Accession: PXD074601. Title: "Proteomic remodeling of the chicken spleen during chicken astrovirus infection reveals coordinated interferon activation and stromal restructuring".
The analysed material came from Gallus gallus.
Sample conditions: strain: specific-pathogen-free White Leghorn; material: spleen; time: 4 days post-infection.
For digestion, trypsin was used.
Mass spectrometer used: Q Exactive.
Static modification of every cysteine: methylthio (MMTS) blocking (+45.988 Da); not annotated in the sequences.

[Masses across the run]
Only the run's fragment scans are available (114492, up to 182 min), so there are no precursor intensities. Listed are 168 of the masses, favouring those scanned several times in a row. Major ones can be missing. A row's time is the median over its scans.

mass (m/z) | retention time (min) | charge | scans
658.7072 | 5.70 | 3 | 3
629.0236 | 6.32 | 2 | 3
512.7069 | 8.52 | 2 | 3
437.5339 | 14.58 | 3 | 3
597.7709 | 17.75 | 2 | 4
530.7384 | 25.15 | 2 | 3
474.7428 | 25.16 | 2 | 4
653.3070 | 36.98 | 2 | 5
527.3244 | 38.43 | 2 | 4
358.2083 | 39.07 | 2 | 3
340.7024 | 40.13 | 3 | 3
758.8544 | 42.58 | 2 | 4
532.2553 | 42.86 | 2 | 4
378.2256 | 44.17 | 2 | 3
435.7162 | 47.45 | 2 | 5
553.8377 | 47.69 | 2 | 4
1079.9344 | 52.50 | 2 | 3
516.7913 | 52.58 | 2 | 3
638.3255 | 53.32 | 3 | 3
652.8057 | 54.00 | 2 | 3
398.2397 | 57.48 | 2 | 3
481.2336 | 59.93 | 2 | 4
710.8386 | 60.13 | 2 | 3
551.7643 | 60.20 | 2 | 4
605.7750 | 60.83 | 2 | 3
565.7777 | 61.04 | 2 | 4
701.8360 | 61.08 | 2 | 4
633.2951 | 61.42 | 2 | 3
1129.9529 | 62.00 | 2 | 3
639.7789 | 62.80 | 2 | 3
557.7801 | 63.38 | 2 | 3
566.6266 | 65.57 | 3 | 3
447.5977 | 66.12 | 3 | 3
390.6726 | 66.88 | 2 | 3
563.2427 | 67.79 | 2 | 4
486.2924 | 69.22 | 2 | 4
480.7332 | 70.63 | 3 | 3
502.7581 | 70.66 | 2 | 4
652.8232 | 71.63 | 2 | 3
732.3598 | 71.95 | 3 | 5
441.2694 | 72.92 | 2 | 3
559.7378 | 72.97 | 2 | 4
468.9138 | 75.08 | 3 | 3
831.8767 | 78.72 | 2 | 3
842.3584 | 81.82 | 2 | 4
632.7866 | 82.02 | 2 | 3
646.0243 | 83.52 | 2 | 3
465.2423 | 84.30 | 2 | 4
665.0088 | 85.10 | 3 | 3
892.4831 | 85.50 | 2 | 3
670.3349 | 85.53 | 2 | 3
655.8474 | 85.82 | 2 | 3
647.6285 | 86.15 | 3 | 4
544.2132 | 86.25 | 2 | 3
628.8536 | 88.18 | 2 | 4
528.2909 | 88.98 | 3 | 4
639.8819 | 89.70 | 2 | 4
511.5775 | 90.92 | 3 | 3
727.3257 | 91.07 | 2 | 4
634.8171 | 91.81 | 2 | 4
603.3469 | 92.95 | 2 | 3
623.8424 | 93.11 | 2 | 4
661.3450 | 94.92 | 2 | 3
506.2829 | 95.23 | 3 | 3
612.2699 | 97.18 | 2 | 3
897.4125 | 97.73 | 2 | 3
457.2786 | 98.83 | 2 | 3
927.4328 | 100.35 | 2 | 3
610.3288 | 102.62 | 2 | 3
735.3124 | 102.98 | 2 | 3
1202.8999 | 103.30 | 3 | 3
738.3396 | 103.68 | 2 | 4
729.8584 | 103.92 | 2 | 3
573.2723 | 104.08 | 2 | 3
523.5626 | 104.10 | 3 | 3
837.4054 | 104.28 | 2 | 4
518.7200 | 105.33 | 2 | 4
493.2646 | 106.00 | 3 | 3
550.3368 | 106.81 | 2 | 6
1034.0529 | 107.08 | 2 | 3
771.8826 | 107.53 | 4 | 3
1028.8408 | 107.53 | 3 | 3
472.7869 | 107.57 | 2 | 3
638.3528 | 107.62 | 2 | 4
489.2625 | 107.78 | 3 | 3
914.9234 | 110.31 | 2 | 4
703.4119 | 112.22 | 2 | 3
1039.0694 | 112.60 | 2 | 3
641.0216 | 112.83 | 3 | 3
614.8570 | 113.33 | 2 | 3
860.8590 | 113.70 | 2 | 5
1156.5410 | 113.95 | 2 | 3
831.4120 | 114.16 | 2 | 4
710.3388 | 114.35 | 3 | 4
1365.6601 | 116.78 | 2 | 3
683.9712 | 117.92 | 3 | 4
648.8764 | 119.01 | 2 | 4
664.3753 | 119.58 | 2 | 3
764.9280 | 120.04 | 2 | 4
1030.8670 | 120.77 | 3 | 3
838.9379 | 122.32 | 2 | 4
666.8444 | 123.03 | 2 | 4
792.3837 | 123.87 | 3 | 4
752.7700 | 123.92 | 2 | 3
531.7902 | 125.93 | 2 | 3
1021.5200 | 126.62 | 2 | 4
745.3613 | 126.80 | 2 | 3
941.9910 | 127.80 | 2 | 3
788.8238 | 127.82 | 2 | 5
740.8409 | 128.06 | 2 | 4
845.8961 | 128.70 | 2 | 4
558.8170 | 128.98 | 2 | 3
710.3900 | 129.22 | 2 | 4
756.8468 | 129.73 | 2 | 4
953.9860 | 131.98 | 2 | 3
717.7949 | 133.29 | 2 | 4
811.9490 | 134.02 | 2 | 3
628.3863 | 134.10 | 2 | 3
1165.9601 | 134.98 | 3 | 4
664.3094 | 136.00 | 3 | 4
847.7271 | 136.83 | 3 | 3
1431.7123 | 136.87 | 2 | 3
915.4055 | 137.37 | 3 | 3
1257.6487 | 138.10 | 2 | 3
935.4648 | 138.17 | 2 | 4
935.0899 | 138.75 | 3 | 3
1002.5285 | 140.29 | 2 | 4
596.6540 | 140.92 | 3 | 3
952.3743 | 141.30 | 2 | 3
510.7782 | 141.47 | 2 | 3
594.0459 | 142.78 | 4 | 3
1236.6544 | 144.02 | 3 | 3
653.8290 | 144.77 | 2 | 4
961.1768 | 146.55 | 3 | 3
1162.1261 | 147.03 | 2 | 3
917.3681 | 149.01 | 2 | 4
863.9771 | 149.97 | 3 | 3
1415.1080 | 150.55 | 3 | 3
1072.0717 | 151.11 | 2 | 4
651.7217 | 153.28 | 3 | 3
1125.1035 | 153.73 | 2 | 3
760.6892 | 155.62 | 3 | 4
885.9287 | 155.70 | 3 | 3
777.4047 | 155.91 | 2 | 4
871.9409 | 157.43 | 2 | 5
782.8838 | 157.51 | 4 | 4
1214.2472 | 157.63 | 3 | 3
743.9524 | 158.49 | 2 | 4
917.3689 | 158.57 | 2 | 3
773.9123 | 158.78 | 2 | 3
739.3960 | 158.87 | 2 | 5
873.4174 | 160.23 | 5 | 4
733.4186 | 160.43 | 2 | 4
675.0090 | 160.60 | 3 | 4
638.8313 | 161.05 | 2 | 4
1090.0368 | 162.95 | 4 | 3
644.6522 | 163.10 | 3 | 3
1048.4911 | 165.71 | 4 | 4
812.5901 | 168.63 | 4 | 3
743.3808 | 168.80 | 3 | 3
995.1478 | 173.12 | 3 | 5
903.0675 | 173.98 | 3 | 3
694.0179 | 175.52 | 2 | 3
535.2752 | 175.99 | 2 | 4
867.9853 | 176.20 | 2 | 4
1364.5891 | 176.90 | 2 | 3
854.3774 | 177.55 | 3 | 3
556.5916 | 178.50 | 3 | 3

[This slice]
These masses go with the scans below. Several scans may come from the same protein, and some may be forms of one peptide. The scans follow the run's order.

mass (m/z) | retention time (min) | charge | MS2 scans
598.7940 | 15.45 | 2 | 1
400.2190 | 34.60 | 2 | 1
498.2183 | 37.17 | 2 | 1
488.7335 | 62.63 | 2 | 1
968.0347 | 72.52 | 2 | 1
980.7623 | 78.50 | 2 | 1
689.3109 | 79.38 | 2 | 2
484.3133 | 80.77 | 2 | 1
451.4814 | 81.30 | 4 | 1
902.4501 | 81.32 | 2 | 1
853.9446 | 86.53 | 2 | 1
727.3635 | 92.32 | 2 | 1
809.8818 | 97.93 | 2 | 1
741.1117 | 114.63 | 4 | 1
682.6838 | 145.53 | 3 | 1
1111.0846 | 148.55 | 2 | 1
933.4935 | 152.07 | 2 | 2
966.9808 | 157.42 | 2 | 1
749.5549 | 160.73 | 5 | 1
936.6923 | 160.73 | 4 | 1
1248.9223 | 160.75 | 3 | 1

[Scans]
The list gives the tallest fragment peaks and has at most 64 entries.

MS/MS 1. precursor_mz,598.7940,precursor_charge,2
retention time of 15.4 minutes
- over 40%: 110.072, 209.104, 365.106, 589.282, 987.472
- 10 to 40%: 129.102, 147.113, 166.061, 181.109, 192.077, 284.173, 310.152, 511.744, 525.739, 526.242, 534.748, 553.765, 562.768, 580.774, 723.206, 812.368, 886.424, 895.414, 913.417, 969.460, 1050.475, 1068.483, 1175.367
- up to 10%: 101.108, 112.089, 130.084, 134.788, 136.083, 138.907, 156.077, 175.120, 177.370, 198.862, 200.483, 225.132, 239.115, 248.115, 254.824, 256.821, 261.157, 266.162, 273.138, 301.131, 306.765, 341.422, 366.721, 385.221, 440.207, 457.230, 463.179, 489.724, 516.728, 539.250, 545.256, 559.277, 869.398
Assigned peaks: y1 at 147.11 | y2 at 284.17 | y3 at 385.22 | b2 at 301.13 | b3 at 457.23 | b6 at 812.37 | b7 at 913.42 | b8 at 1050.48 | b8^2 at 525.74 | y1-H2O at 129.10 | y1-NH3 at 130.08 | y2-H2O at 266.16 | b3-NH3 at 440.21 | b7-H2O at 895.41 | b8-H2O^2 at 516.73 | a2 at 273.14 | imm K at 101.11 | imm H at 110.07 | imm R-NH3 at 112.09
Candidate peptides:
1. YHRPEETHK, 99%

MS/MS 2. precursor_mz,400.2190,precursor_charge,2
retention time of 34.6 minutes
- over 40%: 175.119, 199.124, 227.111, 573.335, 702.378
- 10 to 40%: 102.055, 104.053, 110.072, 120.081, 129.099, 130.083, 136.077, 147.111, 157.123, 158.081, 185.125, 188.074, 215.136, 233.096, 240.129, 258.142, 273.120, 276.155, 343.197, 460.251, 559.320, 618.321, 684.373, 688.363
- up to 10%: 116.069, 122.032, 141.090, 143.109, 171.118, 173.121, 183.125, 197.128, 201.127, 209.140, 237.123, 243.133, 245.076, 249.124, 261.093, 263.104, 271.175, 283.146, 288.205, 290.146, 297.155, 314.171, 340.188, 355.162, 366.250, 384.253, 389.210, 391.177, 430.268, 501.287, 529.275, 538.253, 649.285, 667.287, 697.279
Assigned peaks: y1 at 175.12 | y2 at 290.15 | y3 at 389.21 | y4 at 460.25 | y5 at 573.34 | y6 at 702.38 | b3 at 340.19 | y2-NH3 at 273.12 | y6-H2O at 684.37 | int(ELA) at 314.17 | imm E at 102.06
Candidate peptides:
1. PELAVDR, 99%

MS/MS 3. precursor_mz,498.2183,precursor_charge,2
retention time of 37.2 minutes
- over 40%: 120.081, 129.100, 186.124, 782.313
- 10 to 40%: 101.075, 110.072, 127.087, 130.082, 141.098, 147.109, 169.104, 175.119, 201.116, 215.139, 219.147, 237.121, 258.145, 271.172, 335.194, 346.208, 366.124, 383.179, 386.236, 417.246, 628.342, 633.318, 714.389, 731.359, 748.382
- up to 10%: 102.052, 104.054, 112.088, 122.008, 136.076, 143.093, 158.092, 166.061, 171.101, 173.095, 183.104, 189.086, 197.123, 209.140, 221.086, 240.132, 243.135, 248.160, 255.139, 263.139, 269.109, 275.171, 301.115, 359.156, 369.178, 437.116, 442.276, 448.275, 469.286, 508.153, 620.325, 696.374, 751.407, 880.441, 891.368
Assigned peaks: y2 at 275.17 | y3 at 346.21 | y4 at 417.25 | y6 at 633.32 | y7 at 782.31 | y2-NH3 at 258.15 | a2 at 186.12 | int(SEAA) at 359.16 | int(CSEA) at 437.12
Candidate peptides:
1. NVCSEAAQK, 99%

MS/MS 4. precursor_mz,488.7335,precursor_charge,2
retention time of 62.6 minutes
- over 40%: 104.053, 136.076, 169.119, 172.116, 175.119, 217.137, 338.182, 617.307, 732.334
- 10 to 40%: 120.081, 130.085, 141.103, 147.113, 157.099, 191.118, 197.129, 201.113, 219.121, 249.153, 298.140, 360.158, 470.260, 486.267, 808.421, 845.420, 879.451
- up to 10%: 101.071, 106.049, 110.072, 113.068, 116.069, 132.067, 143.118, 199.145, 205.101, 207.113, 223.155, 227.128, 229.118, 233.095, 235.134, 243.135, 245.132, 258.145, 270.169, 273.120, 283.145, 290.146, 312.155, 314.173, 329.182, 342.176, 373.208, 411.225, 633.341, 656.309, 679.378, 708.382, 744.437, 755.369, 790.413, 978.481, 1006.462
Assigned peaks: y1 at 175.12 | y2 at 290.15 | y4 at 486.27 | y5 at 617.31 | y6 at 732.33 | y7 at 845.42 | b2 at 245.13 | b3 at 360.16 | y2-NH3 at 273.12 | a2 at 217.14 | int(PV) at 197.13 | int(ID) at 229.12 | int(PVD) at 312.16 | imm M at 104.05
Candidate peptides:
1. MIDMPVDR, 99%

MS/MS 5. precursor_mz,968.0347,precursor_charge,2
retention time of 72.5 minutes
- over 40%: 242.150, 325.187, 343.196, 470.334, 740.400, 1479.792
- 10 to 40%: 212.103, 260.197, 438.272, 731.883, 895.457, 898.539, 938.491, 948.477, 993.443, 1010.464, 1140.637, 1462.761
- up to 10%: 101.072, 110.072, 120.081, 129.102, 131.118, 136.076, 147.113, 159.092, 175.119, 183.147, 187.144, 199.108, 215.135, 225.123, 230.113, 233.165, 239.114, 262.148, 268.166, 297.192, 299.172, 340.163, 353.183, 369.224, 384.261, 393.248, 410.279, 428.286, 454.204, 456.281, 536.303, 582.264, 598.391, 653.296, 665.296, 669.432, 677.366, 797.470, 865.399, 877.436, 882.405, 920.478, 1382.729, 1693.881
Assigned peaks: y1 at 147.11 | y2 at 260.20 | y4 at 470.33 | y5 at 598.39 | y6 at 669.43 | y8 at 898.54 | y10 at 1140.64 | y12 at 1382.73 | y13 at 1479.79 | y13^2 at 740.40 | b2 at 242.15 | b3 at 343.20 | b4 at 456.28 | y1-H2O at 129.10 | y13-NH3 at 1462.76 | y13-NH3^2 at 731.88 | b2-NH3 at 225.12 | b3-H2O at 325.19 | b4-H2O at 438.27 | b5-NH3 at 536.30 | a4 at 428.29 | int(PN) at 212.10 | int(QT) at 230.11 | int(PNQ) at 340.16 | int(PNQN) at 454.20 | int(PNQNQ) at 582.26 | imm Q at 101.07
Candidate peptides:
1. IQTLPNQNQTQAQPLLK, 99%

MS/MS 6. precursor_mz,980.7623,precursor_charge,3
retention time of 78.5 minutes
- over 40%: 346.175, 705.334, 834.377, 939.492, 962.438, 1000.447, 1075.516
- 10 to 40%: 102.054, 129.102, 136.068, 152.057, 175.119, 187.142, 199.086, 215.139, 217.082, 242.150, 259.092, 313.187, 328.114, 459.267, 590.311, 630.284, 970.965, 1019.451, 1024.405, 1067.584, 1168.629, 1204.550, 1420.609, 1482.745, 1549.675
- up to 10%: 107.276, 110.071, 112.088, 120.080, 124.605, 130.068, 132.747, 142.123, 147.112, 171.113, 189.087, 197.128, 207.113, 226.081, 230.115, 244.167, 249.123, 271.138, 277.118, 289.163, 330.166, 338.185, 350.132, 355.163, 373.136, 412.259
Assigned peaks: y1 at 175.12 | y2 at 289.16 | y4 at 459.27 | y5 at 590.31 | y6 at 705.33 | y7 at 834.38 | y8 at 962.44 | y9 at 1075.52 | y10 at 1204.55 | y13 at 1549.68 | b2 at 215.14 | b3 at 330.17 | b9 at 1019.45 | b2-H2O at 197.13 | a2 at 187.14 | int(LG) at 171.11 | int(TS) at 189.09 | int(TD) at 217.08 | int(LQ) at 242.15 | int(EE) at 259.09 | int(EEN) at 373.14 | imm E at 102.05 | imm R-NH3 at 112.09
Candidate peptides:
1. LTDTSKDEENQEESEELQEDMLGNR selected as M+1, 95%

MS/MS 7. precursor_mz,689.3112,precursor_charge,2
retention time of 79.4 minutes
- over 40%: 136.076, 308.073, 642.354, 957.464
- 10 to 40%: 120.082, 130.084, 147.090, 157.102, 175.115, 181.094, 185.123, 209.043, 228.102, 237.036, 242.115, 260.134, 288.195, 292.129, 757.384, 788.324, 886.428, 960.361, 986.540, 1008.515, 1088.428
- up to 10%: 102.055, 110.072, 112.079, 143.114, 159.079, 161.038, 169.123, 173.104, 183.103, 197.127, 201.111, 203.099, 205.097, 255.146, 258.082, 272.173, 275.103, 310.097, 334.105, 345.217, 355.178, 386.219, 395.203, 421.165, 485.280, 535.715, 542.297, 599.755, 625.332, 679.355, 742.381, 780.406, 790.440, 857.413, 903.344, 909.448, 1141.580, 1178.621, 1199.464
Assigned peaks: y5 at 642.35 | y6 at 757.38 | y7 at 886.43 | y8 at 957.46 | y10 at 1141.58 | b2 at 237.04 | b3 at 308.07 | y5-NH3 at 625.33 | a2 at 209.04 | imm E at 102.06
Candidate peptides:
1. SCALAEDPQELR, 99%

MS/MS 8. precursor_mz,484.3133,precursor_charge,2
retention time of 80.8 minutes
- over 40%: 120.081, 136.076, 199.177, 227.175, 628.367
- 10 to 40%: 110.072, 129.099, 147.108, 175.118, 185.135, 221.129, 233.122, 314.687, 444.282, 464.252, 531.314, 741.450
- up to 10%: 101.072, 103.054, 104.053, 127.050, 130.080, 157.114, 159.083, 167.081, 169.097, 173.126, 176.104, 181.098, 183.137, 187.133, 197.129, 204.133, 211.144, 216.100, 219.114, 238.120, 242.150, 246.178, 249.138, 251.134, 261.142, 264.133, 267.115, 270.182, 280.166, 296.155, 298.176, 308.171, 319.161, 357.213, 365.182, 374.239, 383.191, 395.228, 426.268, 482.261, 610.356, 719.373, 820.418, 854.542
Assigned peaks: y4 at 444.28 | y5 at 531.31 | y6 at 628.37 | y6^2 at 314.69 | y7 at 741.45 | y8 at 854.54 | b2 at 227.18 | y4-H2O at 426.27 | y6-H2O at 610.36 | int(LP) at 211.14 | int(LPS-H2O) at 280.17 | int(LPS) at 298.18 | int(PSPT) at 383.19 | int(LPSP) at 395.23 | int(PSPTV) at 482.26
Candidate peptides:
1. LLLPSPTVK, 99%

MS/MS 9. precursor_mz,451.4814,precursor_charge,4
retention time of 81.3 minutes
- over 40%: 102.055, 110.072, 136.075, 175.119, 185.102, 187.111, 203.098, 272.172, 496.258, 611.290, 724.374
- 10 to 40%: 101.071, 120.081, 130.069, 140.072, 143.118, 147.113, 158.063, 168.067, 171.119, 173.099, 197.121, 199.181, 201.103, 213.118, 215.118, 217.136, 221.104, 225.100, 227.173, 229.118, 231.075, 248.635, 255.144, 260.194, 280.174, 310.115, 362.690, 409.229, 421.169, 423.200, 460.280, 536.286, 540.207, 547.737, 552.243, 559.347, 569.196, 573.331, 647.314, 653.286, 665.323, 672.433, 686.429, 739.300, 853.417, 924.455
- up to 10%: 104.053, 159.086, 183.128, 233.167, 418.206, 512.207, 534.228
Assigned peaks: y1 at 175.12 | y2 at 272.17 | y3 at 409.23 | y4 at 496.26 | y4^2 at 248.64 | y5 at 611.29 | y6 at 724.37 | y6^2 at 362.69 | y7 at 853.42 | y8 at 924.46 | b5 at 540.21 | b6 at 653.29 | y2-NH3 at 255.14 | y7-H2O^2 at 418.21 | a5 at 512.21 | int(DGH) at 310.12 | int(DGHL) at 423.20 | imm E at 102.06 | imm H at 110.07
Candidate peptides:
1. TEDGHLLIAELDSHPR, 99%

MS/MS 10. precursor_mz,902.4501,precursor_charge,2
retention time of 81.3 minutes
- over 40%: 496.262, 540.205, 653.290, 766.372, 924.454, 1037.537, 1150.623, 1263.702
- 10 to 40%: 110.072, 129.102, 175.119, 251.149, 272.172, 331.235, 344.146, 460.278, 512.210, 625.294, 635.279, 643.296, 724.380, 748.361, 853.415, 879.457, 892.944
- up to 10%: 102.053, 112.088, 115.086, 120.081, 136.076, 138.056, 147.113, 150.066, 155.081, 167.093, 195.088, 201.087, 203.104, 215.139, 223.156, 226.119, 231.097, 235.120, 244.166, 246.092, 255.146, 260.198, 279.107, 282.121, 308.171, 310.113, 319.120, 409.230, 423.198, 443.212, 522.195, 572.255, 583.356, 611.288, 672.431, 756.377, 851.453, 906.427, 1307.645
Assigned peaks: y1 at 175.12 | y2 at 272.17 | y3 at 409.23 | y4 at 496.26 | y5 at 611.29 | y6 at 724.38 | y7 at 853.42 | y8 at 924.45 | y9 at 1037.54 | y10 at 1150.62 | y11 at 1263.70 | b2 at 231.10 | b5 at 540.21 | b6 at 653.29 | b7 at 766.37 | b8 at 879.46 | b12 at 1307.65 | y2-NH3 at 255.15 | b5-H2O at 522.20 | b6-H2O at 635.28 | b7-H2O at 748.36 | a2 at 203.10 | a5 at 512.21 | a6 at 625.29 | prec-H2O^2 at 892.94 | int(GH-CO) at 167.09 | int(GH) at 195.09 | int(AE) at 201.09 | int(HL-CO) at 223.16 | int(HP) at 235.12 | int(HL) at 251.15 | int(GHL) at 308.17 | int(DGH) at 310.11 | int(DGHL) at 423.20 | imm E at 102.05 | imm H at 110.07 | imm R-NH3 at 112.09
Candidate peptides:
1. TEDGHLLIAELDSHPR selected as M+1, 90%

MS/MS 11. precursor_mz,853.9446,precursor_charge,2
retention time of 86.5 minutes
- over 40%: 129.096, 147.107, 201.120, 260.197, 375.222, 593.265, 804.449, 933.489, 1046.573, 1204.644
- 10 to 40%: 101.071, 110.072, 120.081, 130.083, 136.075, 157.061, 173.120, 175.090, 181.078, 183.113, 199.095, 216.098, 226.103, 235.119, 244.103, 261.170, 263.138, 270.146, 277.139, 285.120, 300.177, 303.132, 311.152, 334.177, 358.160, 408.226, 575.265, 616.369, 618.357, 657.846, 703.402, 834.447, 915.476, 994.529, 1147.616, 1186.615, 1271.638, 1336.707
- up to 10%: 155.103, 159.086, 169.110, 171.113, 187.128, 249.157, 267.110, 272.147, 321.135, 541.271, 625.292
Assigned peaks: y2 at 260.20 | y3 at 375.22 | y5 at 616.37 | y6 at 703.40 | y7 at 804.45 | y8 at 933.49 | y9 at 1046.57 | y10 at 1147.62 | y11 at 1204.64 | b2 at 201.12 | y8-H2O at 915.48 | y12-H2O^2 at 657.85 | b2-H2O at 183.11 | b3-H2O at 270.15 | b12-H2O at 1186.62 | int(SQ) at 216.10 | int(SSQ-H2O) at 285.12 | int(SSQ) at 303.13 | imm Q at 101.07
Candidate peptides:
1. LSSSQGTIETSLQDIK, 99%

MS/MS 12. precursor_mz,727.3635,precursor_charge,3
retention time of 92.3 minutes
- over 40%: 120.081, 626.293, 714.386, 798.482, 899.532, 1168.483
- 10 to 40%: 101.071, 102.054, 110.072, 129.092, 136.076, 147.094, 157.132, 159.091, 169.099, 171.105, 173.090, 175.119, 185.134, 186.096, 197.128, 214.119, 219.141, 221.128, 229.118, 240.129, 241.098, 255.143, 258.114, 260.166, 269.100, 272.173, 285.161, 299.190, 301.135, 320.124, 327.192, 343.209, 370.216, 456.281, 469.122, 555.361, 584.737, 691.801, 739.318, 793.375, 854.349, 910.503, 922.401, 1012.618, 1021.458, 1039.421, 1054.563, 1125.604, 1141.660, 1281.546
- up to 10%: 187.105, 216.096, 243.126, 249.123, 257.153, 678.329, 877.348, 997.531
Assigned peaks: y1 at 175.12 | y2 at 272.17 | y3 at 343.21 | y5 at 555.36 | y8 at 798.48 | y9 at 899.53 | y10 at 1012.62 | y11 at 1141.66 | b7 at 739.32 | b8 at 854.35 | b10 at 1039.42 | b11 at 1168.48 | b11^2 at 584.74 | b12 at 1281.55 | b13^2 at 691.80 | y2-NH3 at 255.14 | imm Q at 101.07 | imm E at 102.05 | imm H at 110.07
Candidate peptides:
1. HMDGGQIDGQEITATAVLAPR, 99%

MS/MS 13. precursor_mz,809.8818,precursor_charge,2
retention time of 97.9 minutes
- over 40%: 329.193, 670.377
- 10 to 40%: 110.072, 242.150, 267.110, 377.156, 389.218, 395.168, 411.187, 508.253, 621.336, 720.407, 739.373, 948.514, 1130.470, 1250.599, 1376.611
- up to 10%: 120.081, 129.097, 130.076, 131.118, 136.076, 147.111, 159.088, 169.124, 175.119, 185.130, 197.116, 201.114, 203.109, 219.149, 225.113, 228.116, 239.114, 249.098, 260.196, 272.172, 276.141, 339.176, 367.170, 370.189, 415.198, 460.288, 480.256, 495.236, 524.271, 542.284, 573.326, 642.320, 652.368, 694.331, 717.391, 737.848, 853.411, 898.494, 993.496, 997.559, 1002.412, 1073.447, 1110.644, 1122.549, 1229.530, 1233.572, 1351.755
Assigned peaks: none
Candidate peptides: not identified
Some peaks fit a peptide that may have been co-isolated: HEQILVLDPPTDLK, 2+, precursor 809.44. Ions: y1 at 147.11 | y2 at 260.20 | b2 at 267.11 | b3 at 395.17 | b4 at 508.25 | y5 at 573.33 | b5 at 621.34 | y6 at 670.38 | b6 at 720.41 | y8 at 898.49 | b8 at 948.51 | y9 at 997.56 | y10 at 1110.64

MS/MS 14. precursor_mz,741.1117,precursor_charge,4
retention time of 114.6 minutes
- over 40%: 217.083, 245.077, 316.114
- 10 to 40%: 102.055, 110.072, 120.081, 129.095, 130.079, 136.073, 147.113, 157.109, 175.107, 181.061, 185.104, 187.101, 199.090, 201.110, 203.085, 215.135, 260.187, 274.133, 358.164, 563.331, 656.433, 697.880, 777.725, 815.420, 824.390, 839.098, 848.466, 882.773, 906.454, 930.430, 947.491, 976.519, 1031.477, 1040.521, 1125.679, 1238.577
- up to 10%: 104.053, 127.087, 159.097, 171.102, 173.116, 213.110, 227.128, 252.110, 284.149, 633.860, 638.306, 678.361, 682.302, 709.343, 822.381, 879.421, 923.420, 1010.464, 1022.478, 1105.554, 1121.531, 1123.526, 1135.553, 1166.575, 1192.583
Assigned peaks: y1 at 147.11 | y6 at 656.43 | y10^2 at 563.33 | y13^2 at 697.88 | y18^2 at 947.49 | y19^2 at 1040.52 | y22^3 at 777.73 | y23^3 at 815.42 | y24^3 at 839.10 | y25^3 at 882.77 | y26^3 at 906.45 | b2 at 245.08 | b3 at 316.11 | a2 at 217.08 | int(AM) at 203.09 | int(GGH) at 252.11 | int(PDPEKD) at 682.30 | imm E at 102.06 | imm M at 104.05 | imm H at 110.07
Candidate peptides:
1. DEAMAIGGHWSPSLDGPDPEKDPSVLIK, 90%

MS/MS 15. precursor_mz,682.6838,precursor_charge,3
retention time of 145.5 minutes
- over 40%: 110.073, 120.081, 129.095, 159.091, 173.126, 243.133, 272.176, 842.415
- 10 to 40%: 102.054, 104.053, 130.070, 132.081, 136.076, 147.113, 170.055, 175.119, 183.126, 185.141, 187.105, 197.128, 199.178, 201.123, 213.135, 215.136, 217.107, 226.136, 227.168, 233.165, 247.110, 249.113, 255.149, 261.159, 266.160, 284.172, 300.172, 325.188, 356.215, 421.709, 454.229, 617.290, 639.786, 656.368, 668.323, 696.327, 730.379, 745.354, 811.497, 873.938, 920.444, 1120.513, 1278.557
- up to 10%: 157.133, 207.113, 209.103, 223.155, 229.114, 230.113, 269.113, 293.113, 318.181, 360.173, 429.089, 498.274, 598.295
Assigned peaks: y1 at 147.11 | y2 at 284.17 | y7 at 920.44 | y10 at 1278.56 | y10^2 at 639.79 | y11^2 at 696.33 | y14^2 at 873.94 | b2 at 300.17 | y2-H2O at 266.16 | a2 at 272.18 | int(LIE) at 356.22 | imm E at 102.05 | imm M at 104.05 | imm H at 110.07 | imm Y at 136.08 | imm W at 159.09
Candidate peptides:
1. WLIEIIKDDYNEMVHK, 75%
2. anything else, 25%

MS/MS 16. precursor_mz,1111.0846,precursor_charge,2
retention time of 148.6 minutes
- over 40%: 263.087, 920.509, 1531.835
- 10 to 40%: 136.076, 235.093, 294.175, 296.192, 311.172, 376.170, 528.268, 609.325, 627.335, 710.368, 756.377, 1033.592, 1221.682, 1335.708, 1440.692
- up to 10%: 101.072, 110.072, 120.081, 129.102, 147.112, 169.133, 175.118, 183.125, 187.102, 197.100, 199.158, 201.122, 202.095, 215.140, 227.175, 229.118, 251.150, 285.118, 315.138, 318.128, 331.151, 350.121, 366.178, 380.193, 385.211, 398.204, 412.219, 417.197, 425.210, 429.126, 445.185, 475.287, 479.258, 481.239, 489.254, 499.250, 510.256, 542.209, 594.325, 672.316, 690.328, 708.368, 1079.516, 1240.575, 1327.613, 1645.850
Assigned peaks: none
Candidate peptides: none found

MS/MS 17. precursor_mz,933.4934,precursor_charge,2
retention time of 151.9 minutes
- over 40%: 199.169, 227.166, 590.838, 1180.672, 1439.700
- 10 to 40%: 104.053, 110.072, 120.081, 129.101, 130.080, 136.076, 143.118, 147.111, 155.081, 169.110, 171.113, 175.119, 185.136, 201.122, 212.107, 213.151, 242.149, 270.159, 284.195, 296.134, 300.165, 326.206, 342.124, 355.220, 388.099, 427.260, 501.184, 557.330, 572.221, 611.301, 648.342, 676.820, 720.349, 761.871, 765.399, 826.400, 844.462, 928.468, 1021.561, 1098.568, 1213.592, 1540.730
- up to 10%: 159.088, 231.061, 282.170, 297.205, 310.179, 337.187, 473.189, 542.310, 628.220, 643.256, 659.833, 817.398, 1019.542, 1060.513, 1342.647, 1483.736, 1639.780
Assigned peaks: y1 at 175.12 | y6 at 765.40 | y7 at 928.47 | y9 at 1098.57 | y10 at 1213.59 | y11 at 1342.65 | y12 at 1439.70 | y12^2 at 720.35 | y13 at 1540.73 | y14 at 1639.78 | y13-H2O^2 at 761.87 | imm F at 120.08 | imm Y at 136.08
Candidate peptides:
1. IIVTPEDGIYGWVFTR, 99%

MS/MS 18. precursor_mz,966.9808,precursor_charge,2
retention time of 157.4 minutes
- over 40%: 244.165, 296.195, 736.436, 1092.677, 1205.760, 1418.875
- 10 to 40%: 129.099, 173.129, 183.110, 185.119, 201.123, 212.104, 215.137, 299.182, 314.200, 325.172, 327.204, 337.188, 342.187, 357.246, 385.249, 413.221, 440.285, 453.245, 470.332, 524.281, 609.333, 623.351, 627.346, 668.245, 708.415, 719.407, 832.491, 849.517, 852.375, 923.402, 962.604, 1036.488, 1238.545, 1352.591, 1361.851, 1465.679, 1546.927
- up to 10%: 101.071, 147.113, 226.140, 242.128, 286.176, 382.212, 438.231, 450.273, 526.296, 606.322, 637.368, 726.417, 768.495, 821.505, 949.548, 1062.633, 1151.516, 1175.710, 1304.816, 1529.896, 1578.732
Assigned peaks: y6 at 668.25 | y8 at 852.38 | y9 at 923.40 | y10 at 1036.49 | y11 at 1151.52 | y12 at 1238.55 | y13 at 1352.59 | y14 at 1465.68 | b4-H2O at 337.19 | b5-H2O at 450.27
Candidate peptides:
1. IGPSILNSDLAALGAECSR, 99%
Looks chimeric with: VTIAQGGVLPNIQAVLLPK, 2+, precursor 966.09. Ions: y1 at 147.11 | b2 at 201.12 | y2 at 244.17 | y3 at 357.25 | y4 at 470.33 | b7 at 627.35 | b8 at 726.42 | y7 at 768.50 | y10 at 1092.68 | y11 at 1205.76 | y13 at 1361.85 | y14 at 1418.88 | y15 at 1546.93

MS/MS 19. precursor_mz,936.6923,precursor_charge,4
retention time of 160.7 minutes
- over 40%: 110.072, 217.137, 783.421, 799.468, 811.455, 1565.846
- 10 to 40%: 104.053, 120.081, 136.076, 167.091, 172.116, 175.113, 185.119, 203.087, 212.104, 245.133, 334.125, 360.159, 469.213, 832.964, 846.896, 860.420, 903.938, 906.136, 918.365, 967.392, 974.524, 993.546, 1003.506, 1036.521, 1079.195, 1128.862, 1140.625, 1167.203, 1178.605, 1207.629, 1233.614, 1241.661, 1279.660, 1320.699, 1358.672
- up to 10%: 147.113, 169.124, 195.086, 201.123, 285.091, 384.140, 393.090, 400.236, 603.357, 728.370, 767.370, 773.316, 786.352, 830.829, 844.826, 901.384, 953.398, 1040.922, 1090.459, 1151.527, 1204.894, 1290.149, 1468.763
Assigned peaks: y5 at 603.36 | y7 at 799.47 | y7^2 at 400.24 | y9 at 993.55 | y10 at 1140.63 | y11 at 1241.66 | y13 at 1468.76 | y14 at 1565.85 | y14^2 at 783.42 | y15^2 at 832.96 | y22^2 at 1233.61 | y23^2 at 1290.15 | y24^2 at 1358.67 | y24^3 at 906.14 | y27^3 at 1036.52 | y29^3 at 1079.20 | y30^3 at 1128.86 | y31^3 at 1167.20 | y32^3 at 1204.89 | b2 at 245.13 | b3 at 360.16 | a2 at 217.14 | int(GH-CO) at 167.09 | int(GH) at 195.09 | int(SL) at 201.12 | int(PN) at 212.10 | int(DCGA) at 393.09 | imm M at 104.05 | imm H at 110.07 | imm F at 120.08 | imm Y at 136.08
Candidate peptides:
1. MLDCGADYLHLDVMDGHFVPNITFGHPVVESLR, 99%

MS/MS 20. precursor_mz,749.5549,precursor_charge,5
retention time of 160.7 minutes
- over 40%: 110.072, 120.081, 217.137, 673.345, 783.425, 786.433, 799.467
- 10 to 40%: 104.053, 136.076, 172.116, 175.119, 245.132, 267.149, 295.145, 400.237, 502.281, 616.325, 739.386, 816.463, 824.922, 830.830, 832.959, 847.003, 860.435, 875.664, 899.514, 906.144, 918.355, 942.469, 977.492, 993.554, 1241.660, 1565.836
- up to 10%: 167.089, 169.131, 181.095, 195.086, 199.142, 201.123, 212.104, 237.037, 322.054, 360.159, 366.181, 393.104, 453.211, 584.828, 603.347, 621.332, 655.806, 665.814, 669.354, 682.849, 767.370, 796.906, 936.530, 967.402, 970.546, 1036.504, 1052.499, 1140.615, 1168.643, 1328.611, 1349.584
The same neutral mass as scan 19, in a different charge state and at about the same time. The peaks in common include that scan's y7^2, y9, y10, y11, y14, y14^2, y15^2 and y27^3.
Assigned peaks: y1 at 175.12 | y5 at 603.35 | y7 at 799.47 | y7^2 at 400.24 | y8 at 936.53 | y9 at 993.55 | y10 at 1140.62 | y11 at 1241.66 | y11^2 at 621.33 | y14 at 1565.84 | y14^2 at 783.43 | y15^2 at 832.96 | y18^3 at 669.35 | y23^3 at 860.44 | y27^3 at 1036.50 | b2 at 245.13 | b3 at 360.16 | a2 at 217.14 | int(GH) at 195.09 | int(SL) at 201.12 | int(PN) at 212.10 | int(DCG) at 322.05 | imm M at 104.05 | imm H at 110.07 | imm F at 120.08 | imm Y at 136.08
Candidate peptides:
1. MLDCGADYLHLDVMDGHFVPNITFGHPVVESLR, 90%

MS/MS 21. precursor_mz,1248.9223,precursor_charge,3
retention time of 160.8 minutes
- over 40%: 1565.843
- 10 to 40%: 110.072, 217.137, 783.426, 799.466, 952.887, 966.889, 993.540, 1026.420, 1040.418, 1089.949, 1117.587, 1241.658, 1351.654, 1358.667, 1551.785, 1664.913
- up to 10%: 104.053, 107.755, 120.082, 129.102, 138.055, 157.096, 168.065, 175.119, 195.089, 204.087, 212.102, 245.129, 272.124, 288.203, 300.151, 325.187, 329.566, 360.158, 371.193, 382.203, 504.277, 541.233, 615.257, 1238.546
Assigned peaks: y1 at 175.12 | y2 at 288.20 | y4 at 504.28 | y7 at 799.47 | y9 at 993.54 | y11 at 1241.66 | y14 at 1565.84 | y14^2 at 783.43 | y15 at 1664.91 | y24^2 at 1358.67 | b2 at 245.13 | b3 at 360.16 | b17^2 at 966.89 | b18^2 at 1040.42 | b19^2 at 1089.95 | a2 at 217.14 | int(GH) at 195.09 | int(PN) at 212.10 | int(PNI) at 325.19 | imm M at 104.05 | imm H at 110.07 | imm F at 120.08
Candidate peptides:
1. MLDCGADYLHLDVMDGHFVPNITFGHPVVESLR selected as M+1, 90%

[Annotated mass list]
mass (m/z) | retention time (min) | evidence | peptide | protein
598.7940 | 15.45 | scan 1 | YHRPEETHK | CCAR1
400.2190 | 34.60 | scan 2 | PELAVDR | PSMD7
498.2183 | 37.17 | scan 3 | NVCSEAAQK | RPEL1
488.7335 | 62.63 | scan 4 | MIDMPVDR | RNPS1
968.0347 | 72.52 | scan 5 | IQTLPNQNQTQAQPLLK | CCAR1
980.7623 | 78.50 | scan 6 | LTDTSKDEENQEESEELQEDMLGNR selected as M+1 | CCAR1
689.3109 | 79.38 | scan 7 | SCALAEDPQELR | CCAR1
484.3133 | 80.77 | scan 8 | LLLPSPTVK | CCAR1
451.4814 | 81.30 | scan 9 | TEDGHLLIAELDSHPR | VNN2
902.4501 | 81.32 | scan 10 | TEDGHLLIAELDSHPR selected as M+1 | VNN2
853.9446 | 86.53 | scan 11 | LSSSQGTIETSLQDIK | TBK1
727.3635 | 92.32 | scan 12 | HMDGGQIDGQEITATAVLAPR | RNPS1
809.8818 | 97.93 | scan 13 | unknown | -
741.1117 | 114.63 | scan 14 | DEAMAIGGHWSPSLDGPDPEKDPSVLIK | CCAR1
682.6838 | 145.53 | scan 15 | WLIEIIKDDYNEMVHK (uncertain) | TBK1, if the peptide is right
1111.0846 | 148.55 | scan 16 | unknown | -
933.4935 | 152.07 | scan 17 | IIVTPEDGIYGWVFTR | VNN2
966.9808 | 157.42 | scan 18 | IGPSILNSDLAALGAECSR | RPEL1
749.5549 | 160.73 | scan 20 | MLDCGADYLHLDVMDGHFVPNITFGHPVVESLR | RPEL1
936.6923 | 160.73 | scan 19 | MLDCGADYLHLDVMDGHFVPNITFGHPVVESLR | RPEL1
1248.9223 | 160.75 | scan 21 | MLDCGADYLHLDVMDGHFVPNITFGHPVVESLR selected as M+1 | RPEL1

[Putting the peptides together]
- Scans 1, 5, 6, 7, 8 and 14: 6 peptides of Cell division cycle and apoptosis regulator protein 1 (CCAR1, A0A8V0ZTK7). These scans cover residues 205-221, 465-476, 496-523, 551-559 and 992-1025 of its 1163 residues.
- Scans 3, 18, 19, 20 and 21: 3 peptides of Ribulose-phosphate 3-epimerase (RPEL1, A0A8V0Y4F2). These scans cover residues 7-58 and 215-223 of its 234 residues.
- Scans 4 and 12: 2 peptides of RNA binding protein with serine rich domain 1 (RNPS1, E1BV45). These scans cover residues 166-173 and 199-219 of its 284 residues.
- Scans 9, 10 and 17: 2 peptides of Vanin 2 (VNN2, A0A8V0XM46). These scans cover residues 74-89 and 295-310 of its 491 residues.